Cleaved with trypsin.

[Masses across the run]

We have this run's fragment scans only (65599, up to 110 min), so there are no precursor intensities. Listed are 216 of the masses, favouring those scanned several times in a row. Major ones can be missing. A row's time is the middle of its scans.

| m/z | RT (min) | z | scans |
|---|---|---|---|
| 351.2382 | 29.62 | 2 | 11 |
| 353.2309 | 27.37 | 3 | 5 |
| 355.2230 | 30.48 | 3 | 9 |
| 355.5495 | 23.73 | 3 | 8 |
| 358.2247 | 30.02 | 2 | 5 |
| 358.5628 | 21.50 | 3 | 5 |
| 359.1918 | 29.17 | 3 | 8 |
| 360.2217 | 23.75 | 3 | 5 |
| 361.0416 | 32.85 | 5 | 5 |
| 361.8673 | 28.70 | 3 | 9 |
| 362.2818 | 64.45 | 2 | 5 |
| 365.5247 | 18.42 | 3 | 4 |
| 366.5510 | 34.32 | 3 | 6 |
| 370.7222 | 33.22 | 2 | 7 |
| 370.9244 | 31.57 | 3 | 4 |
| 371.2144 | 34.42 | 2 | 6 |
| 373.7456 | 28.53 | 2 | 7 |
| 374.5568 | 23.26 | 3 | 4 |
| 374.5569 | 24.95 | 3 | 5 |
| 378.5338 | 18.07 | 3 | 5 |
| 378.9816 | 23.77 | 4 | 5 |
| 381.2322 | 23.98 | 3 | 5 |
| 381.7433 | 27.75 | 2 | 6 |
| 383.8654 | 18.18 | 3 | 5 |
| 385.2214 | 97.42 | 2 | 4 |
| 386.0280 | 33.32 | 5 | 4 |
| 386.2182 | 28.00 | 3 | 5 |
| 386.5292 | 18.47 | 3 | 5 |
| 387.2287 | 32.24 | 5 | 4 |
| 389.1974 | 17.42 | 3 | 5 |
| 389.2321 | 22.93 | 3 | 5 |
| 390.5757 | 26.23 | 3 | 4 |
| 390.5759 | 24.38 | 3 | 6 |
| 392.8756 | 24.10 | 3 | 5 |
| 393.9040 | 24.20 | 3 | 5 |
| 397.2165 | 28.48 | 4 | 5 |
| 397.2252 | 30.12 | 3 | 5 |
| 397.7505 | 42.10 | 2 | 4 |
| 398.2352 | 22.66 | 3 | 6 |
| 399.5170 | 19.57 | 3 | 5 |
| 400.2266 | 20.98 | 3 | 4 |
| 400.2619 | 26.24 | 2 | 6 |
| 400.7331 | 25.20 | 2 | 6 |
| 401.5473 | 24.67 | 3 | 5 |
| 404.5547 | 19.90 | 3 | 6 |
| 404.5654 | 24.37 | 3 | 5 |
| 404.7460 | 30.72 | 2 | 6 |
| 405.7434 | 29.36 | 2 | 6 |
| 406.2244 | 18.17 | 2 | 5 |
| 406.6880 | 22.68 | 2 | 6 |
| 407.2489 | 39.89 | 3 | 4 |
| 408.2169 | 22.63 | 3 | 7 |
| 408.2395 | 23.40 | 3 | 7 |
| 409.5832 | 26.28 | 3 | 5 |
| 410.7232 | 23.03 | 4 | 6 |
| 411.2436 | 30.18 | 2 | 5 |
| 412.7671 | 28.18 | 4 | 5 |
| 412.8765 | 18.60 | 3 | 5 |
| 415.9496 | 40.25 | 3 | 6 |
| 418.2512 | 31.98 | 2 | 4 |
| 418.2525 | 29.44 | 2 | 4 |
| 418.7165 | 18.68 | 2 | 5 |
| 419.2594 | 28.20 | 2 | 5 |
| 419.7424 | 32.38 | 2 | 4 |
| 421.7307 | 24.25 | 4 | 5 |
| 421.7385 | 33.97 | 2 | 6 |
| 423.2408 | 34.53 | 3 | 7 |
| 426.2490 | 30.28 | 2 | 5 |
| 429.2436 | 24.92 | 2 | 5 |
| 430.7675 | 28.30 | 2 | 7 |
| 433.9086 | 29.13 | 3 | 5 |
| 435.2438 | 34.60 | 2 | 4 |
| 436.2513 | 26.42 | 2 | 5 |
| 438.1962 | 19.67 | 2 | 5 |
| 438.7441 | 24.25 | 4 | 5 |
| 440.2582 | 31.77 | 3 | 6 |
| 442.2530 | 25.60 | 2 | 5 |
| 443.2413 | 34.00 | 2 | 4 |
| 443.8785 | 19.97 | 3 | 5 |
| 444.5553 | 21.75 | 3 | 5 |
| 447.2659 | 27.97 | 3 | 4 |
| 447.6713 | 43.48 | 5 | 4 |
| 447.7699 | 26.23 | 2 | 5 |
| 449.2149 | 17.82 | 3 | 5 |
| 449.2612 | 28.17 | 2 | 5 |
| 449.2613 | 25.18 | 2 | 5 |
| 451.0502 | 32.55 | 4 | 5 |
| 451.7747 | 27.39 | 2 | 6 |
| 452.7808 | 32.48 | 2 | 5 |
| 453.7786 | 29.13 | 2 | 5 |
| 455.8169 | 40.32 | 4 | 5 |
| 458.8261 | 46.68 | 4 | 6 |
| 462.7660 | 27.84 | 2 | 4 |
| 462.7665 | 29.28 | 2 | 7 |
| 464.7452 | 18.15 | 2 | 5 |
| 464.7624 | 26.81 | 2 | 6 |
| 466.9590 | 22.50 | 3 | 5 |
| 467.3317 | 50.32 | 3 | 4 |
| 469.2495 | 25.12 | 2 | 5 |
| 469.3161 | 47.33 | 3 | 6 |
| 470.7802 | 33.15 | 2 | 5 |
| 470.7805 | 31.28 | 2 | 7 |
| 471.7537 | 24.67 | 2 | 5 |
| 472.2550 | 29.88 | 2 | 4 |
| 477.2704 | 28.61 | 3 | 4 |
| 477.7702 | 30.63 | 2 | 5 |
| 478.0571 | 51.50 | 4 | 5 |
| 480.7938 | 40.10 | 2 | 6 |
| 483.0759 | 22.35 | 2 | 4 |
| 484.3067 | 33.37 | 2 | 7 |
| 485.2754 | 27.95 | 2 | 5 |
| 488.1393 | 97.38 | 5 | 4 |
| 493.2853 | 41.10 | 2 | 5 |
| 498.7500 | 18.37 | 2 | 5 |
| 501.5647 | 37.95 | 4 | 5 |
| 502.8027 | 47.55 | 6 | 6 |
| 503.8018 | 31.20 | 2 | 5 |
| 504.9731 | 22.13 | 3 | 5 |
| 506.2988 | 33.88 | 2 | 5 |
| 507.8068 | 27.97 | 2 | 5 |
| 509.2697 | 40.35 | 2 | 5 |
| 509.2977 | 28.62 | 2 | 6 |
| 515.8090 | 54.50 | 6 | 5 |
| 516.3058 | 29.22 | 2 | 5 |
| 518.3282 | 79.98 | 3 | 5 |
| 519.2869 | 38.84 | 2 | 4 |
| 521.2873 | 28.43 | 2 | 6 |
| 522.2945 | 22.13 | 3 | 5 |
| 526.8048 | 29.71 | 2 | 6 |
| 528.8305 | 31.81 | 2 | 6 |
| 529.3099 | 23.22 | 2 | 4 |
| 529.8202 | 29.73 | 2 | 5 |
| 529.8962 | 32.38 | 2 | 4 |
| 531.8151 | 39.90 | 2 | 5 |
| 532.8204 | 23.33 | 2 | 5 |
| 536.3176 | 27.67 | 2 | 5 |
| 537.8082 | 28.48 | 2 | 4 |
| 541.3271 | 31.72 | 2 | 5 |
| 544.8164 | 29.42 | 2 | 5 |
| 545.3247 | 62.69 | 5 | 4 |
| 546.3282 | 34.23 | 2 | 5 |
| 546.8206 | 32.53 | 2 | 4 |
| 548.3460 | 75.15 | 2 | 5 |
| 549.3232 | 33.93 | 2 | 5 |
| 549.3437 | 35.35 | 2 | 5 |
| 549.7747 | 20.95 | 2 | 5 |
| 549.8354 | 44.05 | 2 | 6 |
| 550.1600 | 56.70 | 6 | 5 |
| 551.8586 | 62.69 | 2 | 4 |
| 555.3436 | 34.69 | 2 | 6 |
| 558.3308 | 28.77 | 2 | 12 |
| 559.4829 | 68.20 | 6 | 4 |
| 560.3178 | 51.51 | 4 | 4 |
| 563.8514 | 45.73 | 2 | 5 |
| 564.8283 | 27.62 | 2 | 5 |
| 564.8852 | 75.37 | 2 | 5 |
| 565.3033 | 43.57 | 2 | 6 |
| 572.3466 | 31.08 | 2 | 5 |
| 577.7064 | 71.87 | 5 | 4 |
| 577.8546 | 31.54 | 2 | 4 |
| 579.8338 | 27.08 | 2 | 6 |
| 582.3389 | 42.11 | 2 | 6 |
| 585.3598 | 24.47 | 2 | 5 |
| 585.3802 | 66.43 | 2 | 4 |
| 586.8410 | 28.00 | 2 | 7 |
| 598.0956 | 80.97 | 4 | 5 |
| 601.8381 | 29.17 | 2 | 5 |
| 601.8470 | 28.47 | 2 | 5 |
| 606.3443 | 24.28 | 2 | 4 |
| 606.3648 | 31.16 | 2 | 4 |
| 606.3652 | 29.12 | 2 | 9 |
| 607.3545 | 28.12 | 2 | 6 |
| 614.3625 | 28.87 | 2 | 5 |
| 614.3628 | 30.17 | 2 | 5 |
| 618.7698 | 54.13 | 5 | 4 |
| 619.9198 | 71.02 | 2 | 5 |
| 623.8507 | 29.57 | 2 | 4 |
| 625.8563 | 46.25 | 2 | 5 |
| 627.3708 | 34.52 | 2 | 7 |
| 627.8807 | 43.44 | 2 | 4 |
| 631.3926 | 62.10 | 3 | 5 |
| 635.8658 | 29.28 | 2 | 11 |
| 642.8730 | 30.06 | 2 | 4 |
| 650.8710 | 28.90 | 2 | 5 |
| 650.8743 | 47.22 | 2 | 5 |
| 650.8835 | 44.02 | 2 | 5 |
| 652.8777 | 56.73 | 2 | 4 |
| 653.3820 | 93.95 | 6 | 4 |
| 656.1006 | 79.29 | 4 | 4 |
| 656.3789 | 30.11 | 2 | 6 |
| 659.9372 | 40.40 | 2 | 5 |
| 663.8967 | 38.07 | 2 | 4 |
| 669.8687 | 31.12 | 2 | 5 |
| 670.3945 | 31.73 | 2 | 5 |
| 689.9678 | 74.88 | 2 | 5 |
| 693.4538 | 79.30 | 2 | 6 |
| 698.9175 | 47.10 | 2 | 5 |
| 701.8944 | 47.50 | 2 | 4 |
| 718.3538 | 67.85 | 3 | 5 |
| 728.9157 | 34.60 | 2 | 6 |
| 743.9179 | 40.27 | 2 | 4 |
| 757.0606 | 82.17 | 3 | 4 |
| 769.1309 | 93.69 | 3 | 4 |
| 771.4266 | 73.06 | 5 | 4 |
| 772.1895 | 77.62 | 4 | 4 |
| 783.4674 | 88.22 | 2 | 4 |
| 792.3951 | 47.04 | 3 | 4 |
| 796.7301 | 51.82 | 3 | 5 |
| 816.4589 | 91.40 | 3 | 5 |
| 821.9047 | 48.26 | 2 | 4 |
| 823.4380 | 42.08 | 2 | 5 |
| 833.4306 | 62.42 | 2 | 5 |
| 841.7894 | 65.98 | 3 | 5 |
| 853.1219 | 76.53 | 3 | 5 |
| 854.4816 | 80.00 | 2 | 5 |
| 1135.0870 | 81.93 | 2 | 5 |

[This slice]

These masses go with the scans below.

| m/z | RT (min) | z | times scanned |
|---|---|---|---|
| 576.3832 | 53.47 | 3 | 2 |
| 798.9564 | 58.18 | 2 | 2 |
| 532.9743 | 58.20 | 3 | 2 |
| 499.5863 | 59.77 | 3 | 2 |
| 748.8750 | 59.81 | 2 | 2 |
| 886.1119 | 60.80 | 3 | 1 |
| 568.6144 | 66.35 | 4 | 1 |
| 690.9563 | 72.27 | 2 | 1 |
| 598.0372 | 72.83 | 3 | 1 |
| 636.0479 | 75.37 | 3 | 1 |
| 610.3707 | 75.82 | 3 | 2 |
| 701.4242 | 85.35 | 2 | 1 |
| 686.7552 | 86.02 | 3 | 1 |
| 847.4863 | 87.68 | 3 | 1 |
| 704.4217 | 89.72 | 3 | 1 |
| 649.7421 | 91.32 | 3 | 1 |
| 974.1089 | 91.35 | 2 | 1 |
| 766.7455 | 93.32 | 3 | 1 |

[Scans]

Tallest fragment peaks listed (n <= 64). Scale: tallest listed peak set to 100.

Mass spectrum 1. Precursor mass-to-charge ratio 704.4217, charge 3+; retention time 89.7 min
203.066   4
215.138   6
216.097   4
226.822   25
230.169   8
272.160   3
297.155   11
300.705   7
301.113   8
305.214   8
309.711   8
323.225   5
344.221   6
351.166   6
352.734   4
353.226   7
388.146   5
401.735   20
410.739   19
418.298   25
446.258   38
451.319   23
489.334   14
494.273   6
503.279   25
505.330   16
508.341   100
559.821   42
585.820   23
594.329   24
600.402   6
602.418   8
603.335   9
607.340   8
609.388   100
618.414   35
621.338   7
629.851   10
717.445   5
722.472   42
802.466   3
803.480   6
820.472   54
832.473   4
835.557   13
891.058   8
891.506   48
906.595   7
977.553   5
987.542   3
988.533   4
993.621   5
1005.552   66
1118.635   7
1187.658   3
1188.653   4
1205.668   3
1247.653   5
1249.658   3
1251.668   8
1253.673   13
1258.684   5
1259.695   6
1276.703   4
Plausible peptides:
  [+304.2071]-LSLSDANLSALLTGK[+304.2071] (confidence 0.99)
Matched peaks: 203.066 is internal SD, 215.138 is internal LT, 272.160 is internal LSA, 301.113 is internal DAN, 305.214 is whole tag, 352.734 is y4-18^2, 353.226 is y4-17^2, 388.146 is internal SDAN, 418.298 is b1, 451.319 is y1, 505.330 is b2, 508.341 is y2, 600.402 is b3-18, 609.388 is y3, 618.414 is b3, 722.472 is y4, 802.466 is b5-18, 820.472 is b5, 835.557 is y5, 891.506 is b6, 906.595 is y6, 977.553 is a7, 987.542 is b7-18, 988.533 is b7-17, 993.621 is y7, 1005.552 is b7, 1118.635 is b8, 1187.658 is b9-18, 1188.653 is b9-18 M+1, 1205.668 is b9, 1258.684 is b10-18, 1259.695 is b10-18 M+1, 1276.703 is b10

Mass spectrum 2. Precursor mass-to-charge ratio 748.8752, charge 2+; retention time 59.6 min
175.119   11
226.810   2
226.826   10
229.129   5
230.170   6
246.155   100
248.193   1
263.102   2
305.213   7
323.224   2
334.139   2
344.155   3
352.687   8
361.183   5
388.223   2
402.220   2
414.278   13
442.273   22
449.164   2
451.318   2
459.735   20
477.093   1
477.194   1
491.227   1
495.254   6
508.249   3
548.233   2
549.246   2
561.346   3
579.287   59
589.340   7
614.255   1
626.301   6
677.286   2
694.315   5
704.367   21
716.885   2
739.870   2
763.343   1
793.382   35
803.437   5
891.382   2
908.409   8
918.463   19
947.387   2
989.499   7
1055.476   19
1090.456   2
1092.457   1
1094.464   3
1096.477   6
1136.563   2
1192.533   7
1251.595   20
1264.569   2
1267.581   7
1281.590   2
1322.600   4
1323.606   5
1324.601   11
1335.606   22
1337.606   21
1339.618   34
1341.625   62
Plausible peptides:
  [+304.2071]-HFDVDAFDAR (confidence 0.99)
Matched peaks: 175.119 is y1, 229.129 is y2-17, 246.155 is y2, 263.102 is internal FD, 305.213 is whole tag, 334.139 is internal DAF, 344.155 is y3-17, 361.183 is y3, 414.278 is a1, 442.273 is b1, 449.164 is internal DAFD, 459.735 is b5^2, 477.194 is internal FDVD, 491.227 is y4-17, 495.254 is b6^2, 508.249 is y4, 561.346 is a2, 579.287 is y5, 589.340 is b2, 626.301 is b8^2, 677.286 is y6-17, 694.315 is y6, 704.367 is b3, 739.870 is prec-18^2, 793.382 is y7, 803.437 is b4, 891.382 is y8-17, 908.409 is y8, 918.463 is b5, 989.499 is b6, 1055.476 is y9, 1136.563 is b7, 1251.595 is b8

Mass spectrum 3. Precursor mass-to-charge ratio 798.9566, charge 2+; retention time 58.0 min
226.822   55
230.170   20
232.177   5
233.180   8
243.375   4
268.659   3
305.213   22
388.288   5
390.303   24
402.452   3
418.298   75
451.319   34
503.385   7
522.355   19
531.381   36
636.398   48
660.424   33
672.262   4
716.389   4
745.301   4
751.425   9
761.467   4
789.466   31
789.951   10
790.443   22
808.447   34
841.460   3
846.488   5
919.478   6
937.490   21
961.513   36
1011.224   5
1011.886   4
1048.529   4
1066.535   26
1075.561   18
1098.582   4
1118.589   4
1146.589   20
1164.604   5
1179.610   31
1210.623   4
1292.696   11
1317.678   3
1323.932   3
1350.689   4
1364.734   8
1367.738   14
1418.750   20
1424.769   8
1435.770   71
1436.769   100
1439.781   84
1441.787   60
Plausible peptides:
  [+304.2071]-LLEEGDNAK[+304.2071] (confidence 0.50)
  [+304.2071]-LIEEGDNAK[+304.2071] (confidence 0.50)
Leucine and isoleucine cannot be told apart here.
Matched peaks for the leading candidate: 305.213 is whole tag, 390.303 is a1, 418.298 is b1, 451.319 is y1, 503.385 is a2, 522.355 is y2, 531.381 is b2, 636.398 is y3, 660.424 is b3, 751.425 is y4, 761.467 is a4, 789.466 is b4, 789.951 is prec-18^2, 790.443 is prec-17^2, 808.447 is y5, 846.488 is b5, 919.478 is y6-18, 937.490 is y6, 961.513 is b6, 1048.529 is y7-18, 1066.535 is y7, 1075.561 is b7, 1146.589 is b8, 1179.610 is y8

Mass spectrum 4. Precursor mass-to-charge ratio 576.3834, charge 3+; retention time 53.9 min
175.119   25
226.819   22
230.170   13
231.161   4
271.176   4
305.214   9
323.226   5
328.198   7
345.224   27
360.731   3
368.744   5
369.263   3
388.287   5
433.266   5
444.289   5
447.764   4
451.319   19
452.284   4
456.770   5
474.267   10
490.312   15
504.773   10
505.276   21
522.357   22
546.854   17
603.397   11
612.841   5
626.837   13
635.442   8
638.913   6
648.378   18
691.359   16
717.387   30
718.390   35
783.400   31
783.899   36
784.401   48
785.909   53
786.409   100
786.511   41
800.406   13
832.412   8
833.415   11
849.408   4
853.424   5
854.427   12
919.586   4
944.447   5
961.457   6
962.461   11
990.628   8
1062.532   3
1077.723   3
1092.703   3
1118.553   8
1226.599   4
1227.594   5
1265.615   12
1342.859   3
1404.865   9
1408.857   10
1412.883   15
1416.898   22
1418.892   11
Plausible peptides:
  [+304.2071]-K[+304.2071]AGNLIAK[+304.2071] (confidence 0.90)
Matched peaks: 305.214 is whole tag, 369.263 is b1^2, 451.319 is y1, 490.312 is b4^2, 522.357 is y2, 546.854 is b5^2, 603.397 is b6^2, 635.442 is y3, 638.913 is b7^2, 919.586 is y6, 990.628 is y7, 1092.703 is b5

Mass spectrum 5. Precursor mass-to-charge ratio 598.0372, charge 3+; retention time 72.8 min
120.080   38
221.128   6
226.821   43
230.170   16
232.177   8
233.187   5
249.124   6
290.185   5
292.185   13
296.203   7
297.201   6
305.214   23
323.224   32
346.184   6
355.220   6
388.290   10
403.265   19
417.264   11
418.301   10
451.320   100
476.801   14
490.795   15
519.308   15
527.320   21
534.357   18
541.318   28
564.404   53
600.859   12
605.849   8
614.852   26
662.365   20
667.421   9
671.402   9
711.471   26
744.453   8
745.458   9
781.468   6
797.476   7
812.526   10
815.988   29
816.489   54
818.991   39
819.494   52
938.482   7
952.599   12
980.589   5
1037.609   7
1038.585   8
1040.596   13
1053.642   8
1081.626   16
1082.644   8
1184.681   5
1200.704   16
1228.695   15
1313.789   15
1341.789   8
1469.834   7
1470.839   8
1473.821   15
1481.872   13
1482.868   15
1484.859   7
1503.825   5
Plausible peptides:
  [+304.2071]-RVTTAFTFIK[+304.2071] (confidence 0.99)
Matched peaks: 120.080 is immonium F, 221.128 is internal FT-28, 249.124 is internal FT, 305.214 is whole tag, 417.264 is b5^2, 451.320 is y1, 490.795 is b6^2, 541.318 is b7^2, 564.404 is y2, 605.849 is b8-18^2, 614.852 is b8^2, 671.402 is b9^2, 711.471 is y3, 745.458 is b4-17, 812.526 is y4, 816.489 is b5-17, 980.589 is b6, 1053.642 is a7, 1081.626 is b7, 1200.704 is a8, 1228.695 is b8, 1313.789 is y9-18, 1341.789 is b9

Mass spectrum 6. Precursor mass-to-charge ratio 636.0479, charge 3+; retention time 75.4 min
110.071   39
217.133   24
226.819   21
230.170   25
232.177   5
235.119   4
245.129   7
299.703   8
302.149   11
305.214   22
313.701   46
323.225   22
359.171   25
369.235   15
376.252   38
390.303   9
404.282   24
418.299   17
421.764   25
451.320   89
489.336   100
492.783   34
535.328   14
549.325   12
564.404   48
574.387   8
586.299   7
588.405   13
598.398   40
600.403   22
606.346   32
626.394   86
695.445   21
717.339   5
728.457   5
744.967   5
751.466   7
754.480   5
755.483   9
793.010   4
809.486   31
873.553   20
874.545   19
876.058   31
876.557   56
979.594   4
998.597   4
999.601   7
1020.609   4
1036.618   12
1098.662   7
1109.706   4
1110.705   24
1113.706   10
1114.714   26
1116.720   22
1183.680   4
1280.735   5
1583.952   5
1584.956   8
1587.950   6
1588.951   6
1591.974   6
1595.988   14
Plausible peptides:
  [+304.2071]-ALHPFGGINMIK[+304.2071] (confidence 0.99)
Matched peaks: 110.071 is immonium H, 217.133 is internal PF-28, 235.119 is internal HP, 245.129 is internal PF, 302.149 is internal PFG, 305.214 is whole tag, 313.701 is b3^2, 359.171 is internal PFGG, 376.252 is b1, 451.320 is y1, 489.336 is b2, 492.783 is b7^2, 549.325 is b8^2, 564.404 is y2, 586.299 is internal PFGGIN, 598.398 is a3, 606.346 is b9^2, 626.394 is b3, 695.445 is y3, 809.486 is y4, 979.594 is y6, 1036.618 is y7, 1183.680 is y8, 1280.735 is y9

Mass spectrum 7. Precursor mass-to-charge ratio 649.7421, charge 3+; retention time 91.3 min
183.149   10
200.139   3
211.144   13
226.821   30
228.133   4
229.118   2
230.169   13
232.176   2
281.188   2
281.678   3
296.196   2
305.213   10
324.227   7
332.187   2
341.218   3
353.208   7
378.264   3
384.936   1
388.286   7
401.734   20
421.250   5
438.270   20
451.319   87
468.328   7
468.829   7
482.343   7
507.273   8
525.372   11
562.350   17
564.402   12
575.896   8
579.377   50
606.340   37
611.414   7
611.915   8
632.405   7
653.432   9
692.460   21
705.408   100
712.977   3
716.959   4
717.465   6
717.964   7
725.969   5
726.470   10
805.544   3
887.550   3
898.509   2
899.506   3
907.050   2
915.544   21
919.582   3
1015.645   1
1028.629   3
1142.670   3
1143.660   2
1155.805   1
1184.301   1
Plausible peptides:
  [+304.2071]-DSVVPLLNLIQK[+304.2071] (confidence 0.99)
Matched peaks: 183.149 is internal PL-28, 200.139 is internal LN-28, 211.144 is internal PL, 228.133 is internal LN, 281.678 is y2-17^2, 296.196 is internal VVP, 305.213 is whole tag, 324.227 is internal PLL, 341.218 is internal LLN, 438.270 is internal PLLN, 451.319 is y1, 507.273 is b2, 562.350 is y2-17, 579.377 is y2, 606.340 is b3, 692.460 is y3, 705.408 is b4, 805.544 is y4, 887.550 is a6, 915.544 is b6, 919.582 is y5, 1015.645 is y6-17, 1028.629 is b7, 1142.670 is b8

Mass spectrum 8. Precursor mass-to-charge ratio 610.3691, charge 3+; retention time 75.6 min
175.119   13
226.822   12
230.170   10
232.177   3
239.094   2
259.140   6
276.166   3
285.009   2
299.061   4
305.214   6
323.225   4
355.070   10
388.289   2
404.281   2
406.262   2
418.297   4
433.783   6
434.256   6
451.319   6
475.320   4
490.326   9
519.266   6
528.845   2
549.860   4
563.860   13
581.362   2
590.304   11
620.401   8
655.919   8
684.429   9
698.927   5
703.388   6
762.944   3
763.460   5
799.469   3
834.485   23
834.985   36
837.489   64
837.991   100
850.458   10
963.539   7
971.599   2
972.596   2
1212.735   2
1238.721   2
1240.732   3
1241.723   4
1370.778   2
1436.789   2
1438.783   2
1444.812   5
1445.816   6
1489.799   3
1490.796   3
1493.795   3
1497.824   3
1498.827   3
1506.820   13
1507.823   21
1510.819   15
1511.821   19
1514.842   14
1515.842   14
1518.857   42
Plausible peptides:
  [+304.2071]-EK[+304.2071]LFIAGWTR (confidence 0.99)
Matched peaks: 175.119 is y1, 259.140 is y2-17, 276.166 is y2, 305.214 is whole tag, 406.262 is a1, 433.783 is b2^2, 434.256 is b1, 490.326 is b3^2, 519.266 is y4, 563.860 is b4^2, 590.304 is y5, 620.401 is b5^2, 655.919 is b6^2, 684.429 is b7^2, 703.388 is y6, 850.458 is y7, 963.539 is y8

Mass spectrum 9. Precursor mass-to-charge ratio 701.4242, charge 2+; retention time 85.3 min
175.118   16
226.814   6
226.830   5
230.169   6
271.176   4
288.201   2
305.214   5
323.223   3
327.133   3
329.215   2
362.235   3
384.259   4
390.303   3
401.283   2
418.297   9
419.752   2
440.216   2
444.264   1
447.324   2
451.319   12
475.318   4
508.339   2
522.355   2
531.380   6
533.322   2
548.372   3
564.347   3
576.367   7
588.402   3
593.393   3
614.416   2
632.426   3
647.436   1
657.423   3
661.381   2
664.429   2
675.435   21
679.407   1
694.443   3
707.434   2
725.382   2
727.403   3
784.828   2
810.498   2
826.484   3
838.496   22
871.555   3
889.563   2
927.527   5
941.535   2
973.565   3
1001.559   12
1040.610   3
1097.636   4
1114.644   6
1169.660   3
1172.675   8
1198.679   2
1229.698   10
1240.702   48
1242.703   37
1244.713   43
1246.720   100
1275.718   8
Plausible peptides:
  [+304.2071]-GLTVYYLLR (confidence 0.99)
Matched peaks: 175.118 is y1, 271.176 is y2-17, 288.201 is y2, 305.214 is whole tag, 362.235 is b1, 384.259 is y3-17, 401.283 is y3, 440.216 is internal YYL, 447.324 is a2, 475.318 is b2, 548.372 is a3, 564.347 is y4, 576.367 is b3, 647.436 is a4, 657.423 is b4-18, 675.435 is b4, 727.403 is y5, 810.498 is a5, 826.484 is y6, 838.496 is b5, 927.527 is y7, 973.565 is a6, 1001.559 is b6, 1040.610 is y8, 1114.644 is b7

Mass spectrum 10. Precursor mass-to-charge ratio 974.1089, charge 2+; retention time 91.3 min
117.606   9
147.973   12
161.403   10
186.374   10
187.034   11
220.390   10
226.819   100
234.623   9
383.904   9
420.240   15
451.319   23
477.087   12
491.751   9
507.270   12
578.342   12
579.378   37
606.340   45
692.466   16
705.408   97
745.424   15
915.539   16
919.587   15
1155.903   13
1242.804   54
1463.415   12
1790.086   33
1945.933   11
Same neutral mass as scan 7, in a different charge state and at about the same time. Shared peaks include that scan's b2, b3, b4, b6, y1, y2, y3 and y5.
Plausible peptides:
  [+304.2071]-DSVVPLLNLIQK[+304.2071] (confidence 0.99)
Matched peaks: 420.240 is b1, 451.319 is y1, 507.270 is b2, 578.342 is a3, 579.378 is y2, 606.340 is b3, 692.466 is y3, 705.408 is b4, 915.539 is b6, 919.587 is y5, 1242.804 is y8

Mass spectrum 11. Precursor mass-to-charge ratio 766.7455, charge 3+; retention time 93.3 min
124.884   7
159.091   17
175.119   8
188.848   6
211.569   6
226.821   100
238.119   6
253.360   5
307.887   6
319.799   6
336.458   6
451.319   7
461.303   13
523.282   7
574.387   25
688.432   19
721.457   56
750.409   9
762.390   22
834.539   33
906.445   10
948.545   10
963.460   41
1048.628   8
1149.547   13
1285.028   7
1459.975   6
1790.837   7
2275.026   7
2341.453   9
Plausible peptides:
  [+304.2071]-GVLFLVDTWGGSPFNAASR (confidence 0.99)
Matched peaks: 159.091 is immonium W, 175.119 is y1, 461.303 is b2, 574.387 is b3, 721.457 is b4, 762.390 is y7, 834.539 is b5, 906.445 is y9, 963.460 is y10, 1048.628 is b7, 1149.547 is y11

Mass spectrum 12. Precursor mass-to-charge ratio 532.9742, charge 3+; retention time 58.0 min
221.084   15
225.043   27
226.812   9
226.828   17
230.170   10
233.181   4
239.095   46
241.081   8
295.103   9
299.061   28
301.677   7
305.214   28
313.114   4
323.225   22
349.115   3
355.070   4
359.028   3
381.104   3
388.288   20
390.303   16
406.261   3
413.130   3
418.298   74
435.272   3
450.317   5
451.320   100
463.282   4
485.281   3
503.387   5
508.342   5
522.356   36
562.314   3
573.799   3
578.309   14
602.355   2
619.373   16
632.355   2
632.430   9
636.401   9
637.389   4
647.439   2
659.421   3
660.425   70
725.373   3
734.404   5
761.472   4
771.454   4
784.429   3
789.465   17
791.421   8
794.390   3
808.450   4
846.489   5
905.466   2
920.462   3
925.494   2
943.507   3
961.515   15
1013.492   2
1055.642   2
Plausible peptides:
  [+304.2071]-LLEEGDNAK[+304.2071] (confidence 0.50)
  [+304.2071]-LIEEGDNAK[+304.2071] (confidence 0.50)
Leucine and isoleucine cannot be told apart here.
Matched peaks for the leading candidate: 305.214 is whole tag, 390.303 is a1, 418.298 is b1, 451.320 is y1, 503.387 is a2, 522.356 is y2, 619.373 is y3-17, 632.430 is a3, 636.401 is y3, 660.425 is b3, 734.404 is y4-17, 761.472 is a4, 771.454 is b4-18, 789.465 is b4, 791.421 is y5-17, 808.450 is y5, 846.489 is b5, 920.462 is y6-17, 943.507 is b6-18, 961.515 is b6

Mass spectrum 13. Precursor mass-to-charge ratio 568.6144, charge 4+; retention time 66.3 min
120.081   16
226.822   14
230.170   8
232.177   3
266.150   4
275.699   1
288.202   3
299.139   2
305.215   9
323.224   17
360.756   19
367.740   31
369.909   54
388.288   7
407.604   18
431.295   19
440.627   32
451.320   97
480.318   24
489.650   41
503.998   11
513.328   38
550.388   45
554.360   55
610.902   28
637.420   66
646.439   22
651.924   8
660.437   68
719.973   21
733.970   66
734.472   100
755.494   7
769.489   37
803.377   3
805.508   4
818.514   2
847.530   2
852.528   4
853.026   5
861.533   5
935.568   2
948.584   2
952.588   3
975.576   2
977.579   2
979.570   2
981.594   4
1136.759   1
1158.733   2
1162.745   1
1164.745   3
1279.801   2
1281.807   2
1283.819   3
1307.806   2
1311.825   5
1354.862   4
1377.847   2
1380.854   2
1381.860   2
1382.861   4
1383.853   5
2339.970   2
Plausible peptides:
  [+304.2071]-RK[+304.2071]VDLVFAPSVK[+304.2071] (confidence 0.99)
Matched peaks: 120.081 is immonium F, 275.699 is y2^2, 305.215 is whole tag, 367.740 is y4^2, 369.909 is b4^3, 407.604 is b5^3, 440.627 is b6^3, 451.320 is y1, 489.650 is b7^3, 513.328 is b8^3, 550.388 is y2, 554.360 is b4^2, 610.902 is b5^2, 637.420 is y3, 651.924 is b6-17^2, 660.437 is b6^2, 733.970 is b7^2, 734.472 is y4, 769.489 is b8^2, 805.508 is y5, 852.528 is b10-18^2, 853.026 is b10-17^2, 861.533 is b10^2

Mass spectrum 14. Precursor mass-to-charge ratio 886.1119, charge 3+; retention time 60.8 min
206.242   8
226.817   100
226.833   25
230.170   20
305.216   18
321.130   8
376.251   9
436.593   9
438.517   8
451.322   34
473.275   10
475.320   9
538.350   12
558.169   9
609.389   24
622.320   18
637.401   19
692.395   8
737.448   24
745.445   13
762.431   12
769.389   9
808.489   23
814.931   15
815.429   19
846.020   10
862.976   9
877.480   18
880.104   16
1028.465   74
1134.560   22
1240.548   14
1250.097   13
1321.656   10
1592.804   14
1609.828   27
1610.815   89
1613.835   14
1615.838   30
Plausible peptides:
  [+304.2071]-AMDFSGDPDLTAEGHAQASK[+304.2071] (confidence 0.99)
Matched peaks: 305.216 is whole tag, 376.251 is b1, 451.322 is y1, 473.275 is y6^2, 538.350 is y2, 609.389 is y3, 622.320 is b3, 737.448 is y4, 769.389 is b4, 808.489 is y5, 814.931 is y13^2, 815.429 is y13^2 M+1, 880.104 is prec-18^3, 1028.465 is b7, 1240.548 is b9

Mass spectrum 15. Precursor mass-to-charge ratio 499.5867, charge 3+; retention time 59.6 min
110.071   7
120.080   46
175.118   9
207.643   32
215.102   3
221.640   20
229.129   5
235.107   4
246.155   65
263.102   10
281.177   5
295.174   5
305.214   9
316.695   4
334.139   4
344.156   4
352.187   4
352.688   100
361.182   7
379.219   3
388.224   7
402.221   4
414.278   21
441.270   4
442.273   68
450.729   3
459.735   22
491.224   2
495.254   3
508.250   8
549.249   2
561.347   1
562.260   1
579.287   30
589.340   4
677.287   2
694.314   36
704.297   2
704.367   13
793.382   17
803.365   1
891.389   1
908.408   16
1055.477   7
The same neutral mass as scan 2, in a different charge state and at about the same time. The peaks in common include that scan's y2, y3, y4, y5, y6, y7, y8 and y9.
Plausible peptides:
  [+304.2071]-HFDVDAFDAR (confidence 0.99)
Matched peaks: 110.071 is immonium H, 120.080 is immonium F, 175.118 is y1, 215.102 is internal DV, 221.640 is b1^2, 229.129 is y2-17, 235.107 is internal FD-28, 246.155 is y2, 263.102 is internal FD, 295.174 is b2^2, 305.214 is whole tag, 334.139 is internal DAF, 344.156 is y3-17, 352.688 is b3^2, 361.182 is y3, 402.221 is b4^2, 414.278 is a1, 442.273 is b1, 450.729 is b5-18^2, 459.735 is b5^2, 491.224 is y4-17, 495.254 is b6^2, 508.250 is y4, 561.347 is a2, 562.260 is y5-17, 579.287 is y5, 589.340 is b2, 677.287 is y6-17, 694.314 is y6, 704.367 is b3, 793.382 is y7, 891.389 is y8-17, 908.408 is y8, 1055.477 is y9

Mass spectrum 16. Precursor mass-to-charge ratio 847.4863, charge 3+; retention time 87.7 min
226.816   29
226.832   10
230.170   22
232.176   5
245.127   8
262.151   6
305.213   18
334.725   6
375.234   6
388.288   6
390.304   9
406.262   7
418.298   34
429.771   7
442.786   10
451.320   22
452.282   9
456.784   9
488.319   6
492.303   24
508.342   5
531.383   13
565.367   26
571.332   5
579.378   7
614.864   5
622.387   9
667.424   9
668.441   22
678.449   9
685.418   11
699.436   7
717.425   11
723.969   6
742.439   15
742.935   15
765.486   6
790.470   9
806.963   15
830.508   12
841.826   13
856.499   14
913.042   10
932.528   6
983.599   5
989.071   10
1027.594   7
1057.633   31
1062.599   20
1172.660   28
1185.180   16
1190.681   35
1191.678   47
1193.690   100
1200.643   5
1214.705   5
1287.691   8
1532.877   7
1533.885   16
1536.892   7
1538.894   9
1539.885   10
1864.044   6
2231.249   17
Plausible peptides:
  [+304.2071]-LLHPFAPFISEEIYQK[+304.2071] (confidence 0.99)
Matched peaks: 305.213 is whole tag, 334.725 is b3^2, 390.304 is a1, 418.298 is b1, 451.320 is y1, 456.784 is b5^2, 492.303 is b6^2, 531.383 is b2, 579.378 is y2, 668.441 is b3, 742.439 is y3, 983.599 is b6, 1200.643 is y7

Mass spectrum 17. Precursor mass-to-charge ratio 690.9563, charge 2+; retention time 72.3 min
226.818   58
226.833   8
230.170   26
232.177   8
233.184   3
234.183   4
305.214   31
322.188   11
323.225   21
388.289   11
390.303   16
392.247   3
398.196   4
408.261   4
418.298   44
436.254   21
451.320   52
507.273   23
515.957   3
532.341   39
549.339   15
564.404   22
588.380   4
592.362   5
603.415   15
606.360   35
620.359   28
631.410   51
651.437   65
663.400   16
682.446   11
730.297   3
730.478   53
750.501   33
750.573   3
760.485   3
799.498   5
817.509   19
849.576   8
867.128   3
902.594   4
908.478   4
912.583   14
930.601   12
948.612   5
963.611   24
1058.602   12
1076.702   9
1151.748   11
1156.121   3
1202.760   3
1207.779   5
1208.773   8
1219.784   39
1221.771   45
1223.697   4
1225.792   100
Plausible peptides:
  [+304.2071]-LNVVSLK[+304.2071] (confidence 0.99)
Matched peaks: 305.214 is whole tag, 390.303 is a1, 418.298 is b1, 451.320 is y1, 532.341 is b2, 564.404 is y2, 603.415 is a3, 631.410 is b3, 651.437 is y3, 682.446 is prec-17^2, 730.478 is b4, 750.501 is y4, 799.498 is b5-18, 817.509 is b5, 849.576 is y5, 902.594 is a6, 912.583 is b6-18, 930.601 is b6, 963.611 is y6

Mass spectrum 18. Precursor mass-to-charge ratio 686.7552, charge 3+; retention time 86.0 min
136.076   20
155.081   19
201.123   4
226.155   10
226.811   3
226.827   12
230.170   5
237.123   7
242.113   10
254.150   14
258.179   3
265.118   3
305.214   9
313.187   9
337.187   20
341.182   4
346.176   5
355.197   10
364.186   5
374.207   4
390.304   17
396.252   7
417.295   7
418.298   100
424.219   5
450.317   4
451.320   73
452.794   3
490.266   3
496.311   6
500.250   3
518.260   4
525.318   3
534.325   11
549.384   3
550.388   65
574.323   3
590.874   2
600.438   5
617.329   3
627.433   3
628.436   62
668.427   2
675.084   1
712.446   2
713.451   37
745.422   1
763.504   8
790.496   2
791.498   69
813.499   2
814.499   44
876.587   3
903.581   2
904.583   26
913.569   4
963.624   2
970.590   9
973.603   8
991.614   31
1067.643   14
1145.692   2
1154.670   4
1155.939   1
Plausible peptides:
  [+304.2071]-IPLYISPGVTYVK[+304.2071] (confidence 0.99)
Matched peaks: 136.076 is immonium Y, 155.081 is internal PG, 201.123 is internal IS, 237.123 is internal TY-28, 242.113 is internal SPG, 254.150 is internal PGV, 265.118 is internal TY, 305.214 is whole tag, 341.182 is internal SPGV, 346.176 is internal YIS-18, 355.197 is internal ISPG, 364.186 is internal YIS, 374.207 is internal PLY, 390.304 is a1, 418.298 is b1, 451.320 is y1, 518.260 is internal PGVTY, 525.318 is y7-18^2, 534.325 is y7^2, 550.388 is y2, 574.323 is internal PLYIS, 600.438 is a3, 617.329 is internal PGVTYV, 628.436 is b3, 713.451 is y3, 763.504 is a4, 791.498 is b4, 814.499 is y4, 876.587 is a5, 904.583 is b5, 913.569 is y5, 963.624 is a6, 970.590 is y6, 973.603 is b6-18, 991.614 is b6, 1067.643 is y7, 1145.692 is b8, 1154.670 is y8

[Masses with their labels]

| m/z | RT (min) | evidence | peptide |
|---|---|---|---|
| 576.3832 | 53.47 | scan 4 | [+304.2071]-K[+304.2071]AGNLIAK[+304.2071] |
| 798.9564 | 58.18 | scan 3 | [+304.2071]-LLEEGDNAK[+304.2071] (I or L uncertain) |
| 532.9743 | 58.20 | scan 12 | [+304.2071]-LLEEGDNAK[+304.2071] (I or L uncertain) |
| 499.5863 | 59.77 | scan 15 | [+304.2071]-HFDVDAFDAR |
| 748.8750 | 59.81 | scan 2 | [+304.2071]-HFDVDAFDAR |
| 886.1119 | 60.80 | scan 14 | [+304.2071]-AMDFSGDPDLTAEGHAQASK[+304.2071] |
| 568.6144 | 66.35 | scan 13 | [+304.2071]-RK[+304.2071]VDLVFAPSVK[+304.2071] |
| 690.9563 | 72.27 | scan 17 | [+304.2071]-LNVVSLK[+304.2071] |
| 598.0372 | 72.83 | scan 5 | [+304.2071]-RVTTAFTFIK[+304.2071] |
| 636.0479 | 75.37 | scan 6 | [+304.2071]-ALHPFGGINMIK[+304.2071] |
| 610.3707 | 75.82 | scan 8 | [+304.2071]-EK[+304.2071]LFIAGWTR |
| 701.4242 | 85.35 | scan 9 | [+304.2071]-GLTVYYLLR |
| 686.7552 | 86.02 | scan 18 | [+304.2071]-IPLYISPGVTYVK[+304.2071] |
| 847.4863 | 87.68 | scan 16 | [+304.2071]-LLHPFAPFISEEIYQK[+304.2071] |
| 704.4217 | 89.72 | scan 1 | [+304.2071]-LSLSDANLSALLTGK[+304.2071] |
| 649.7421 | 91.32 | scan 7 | [+304.2071]-DSVVPLLNLIQK[+304.2071] |
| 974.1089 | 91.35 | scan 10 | [+304.2071]-DSVVPLLNLIQK[+304.2071] |
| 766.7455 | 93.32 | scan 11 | [+304.2071]-GVLFLVDTWGGSPFNAASR |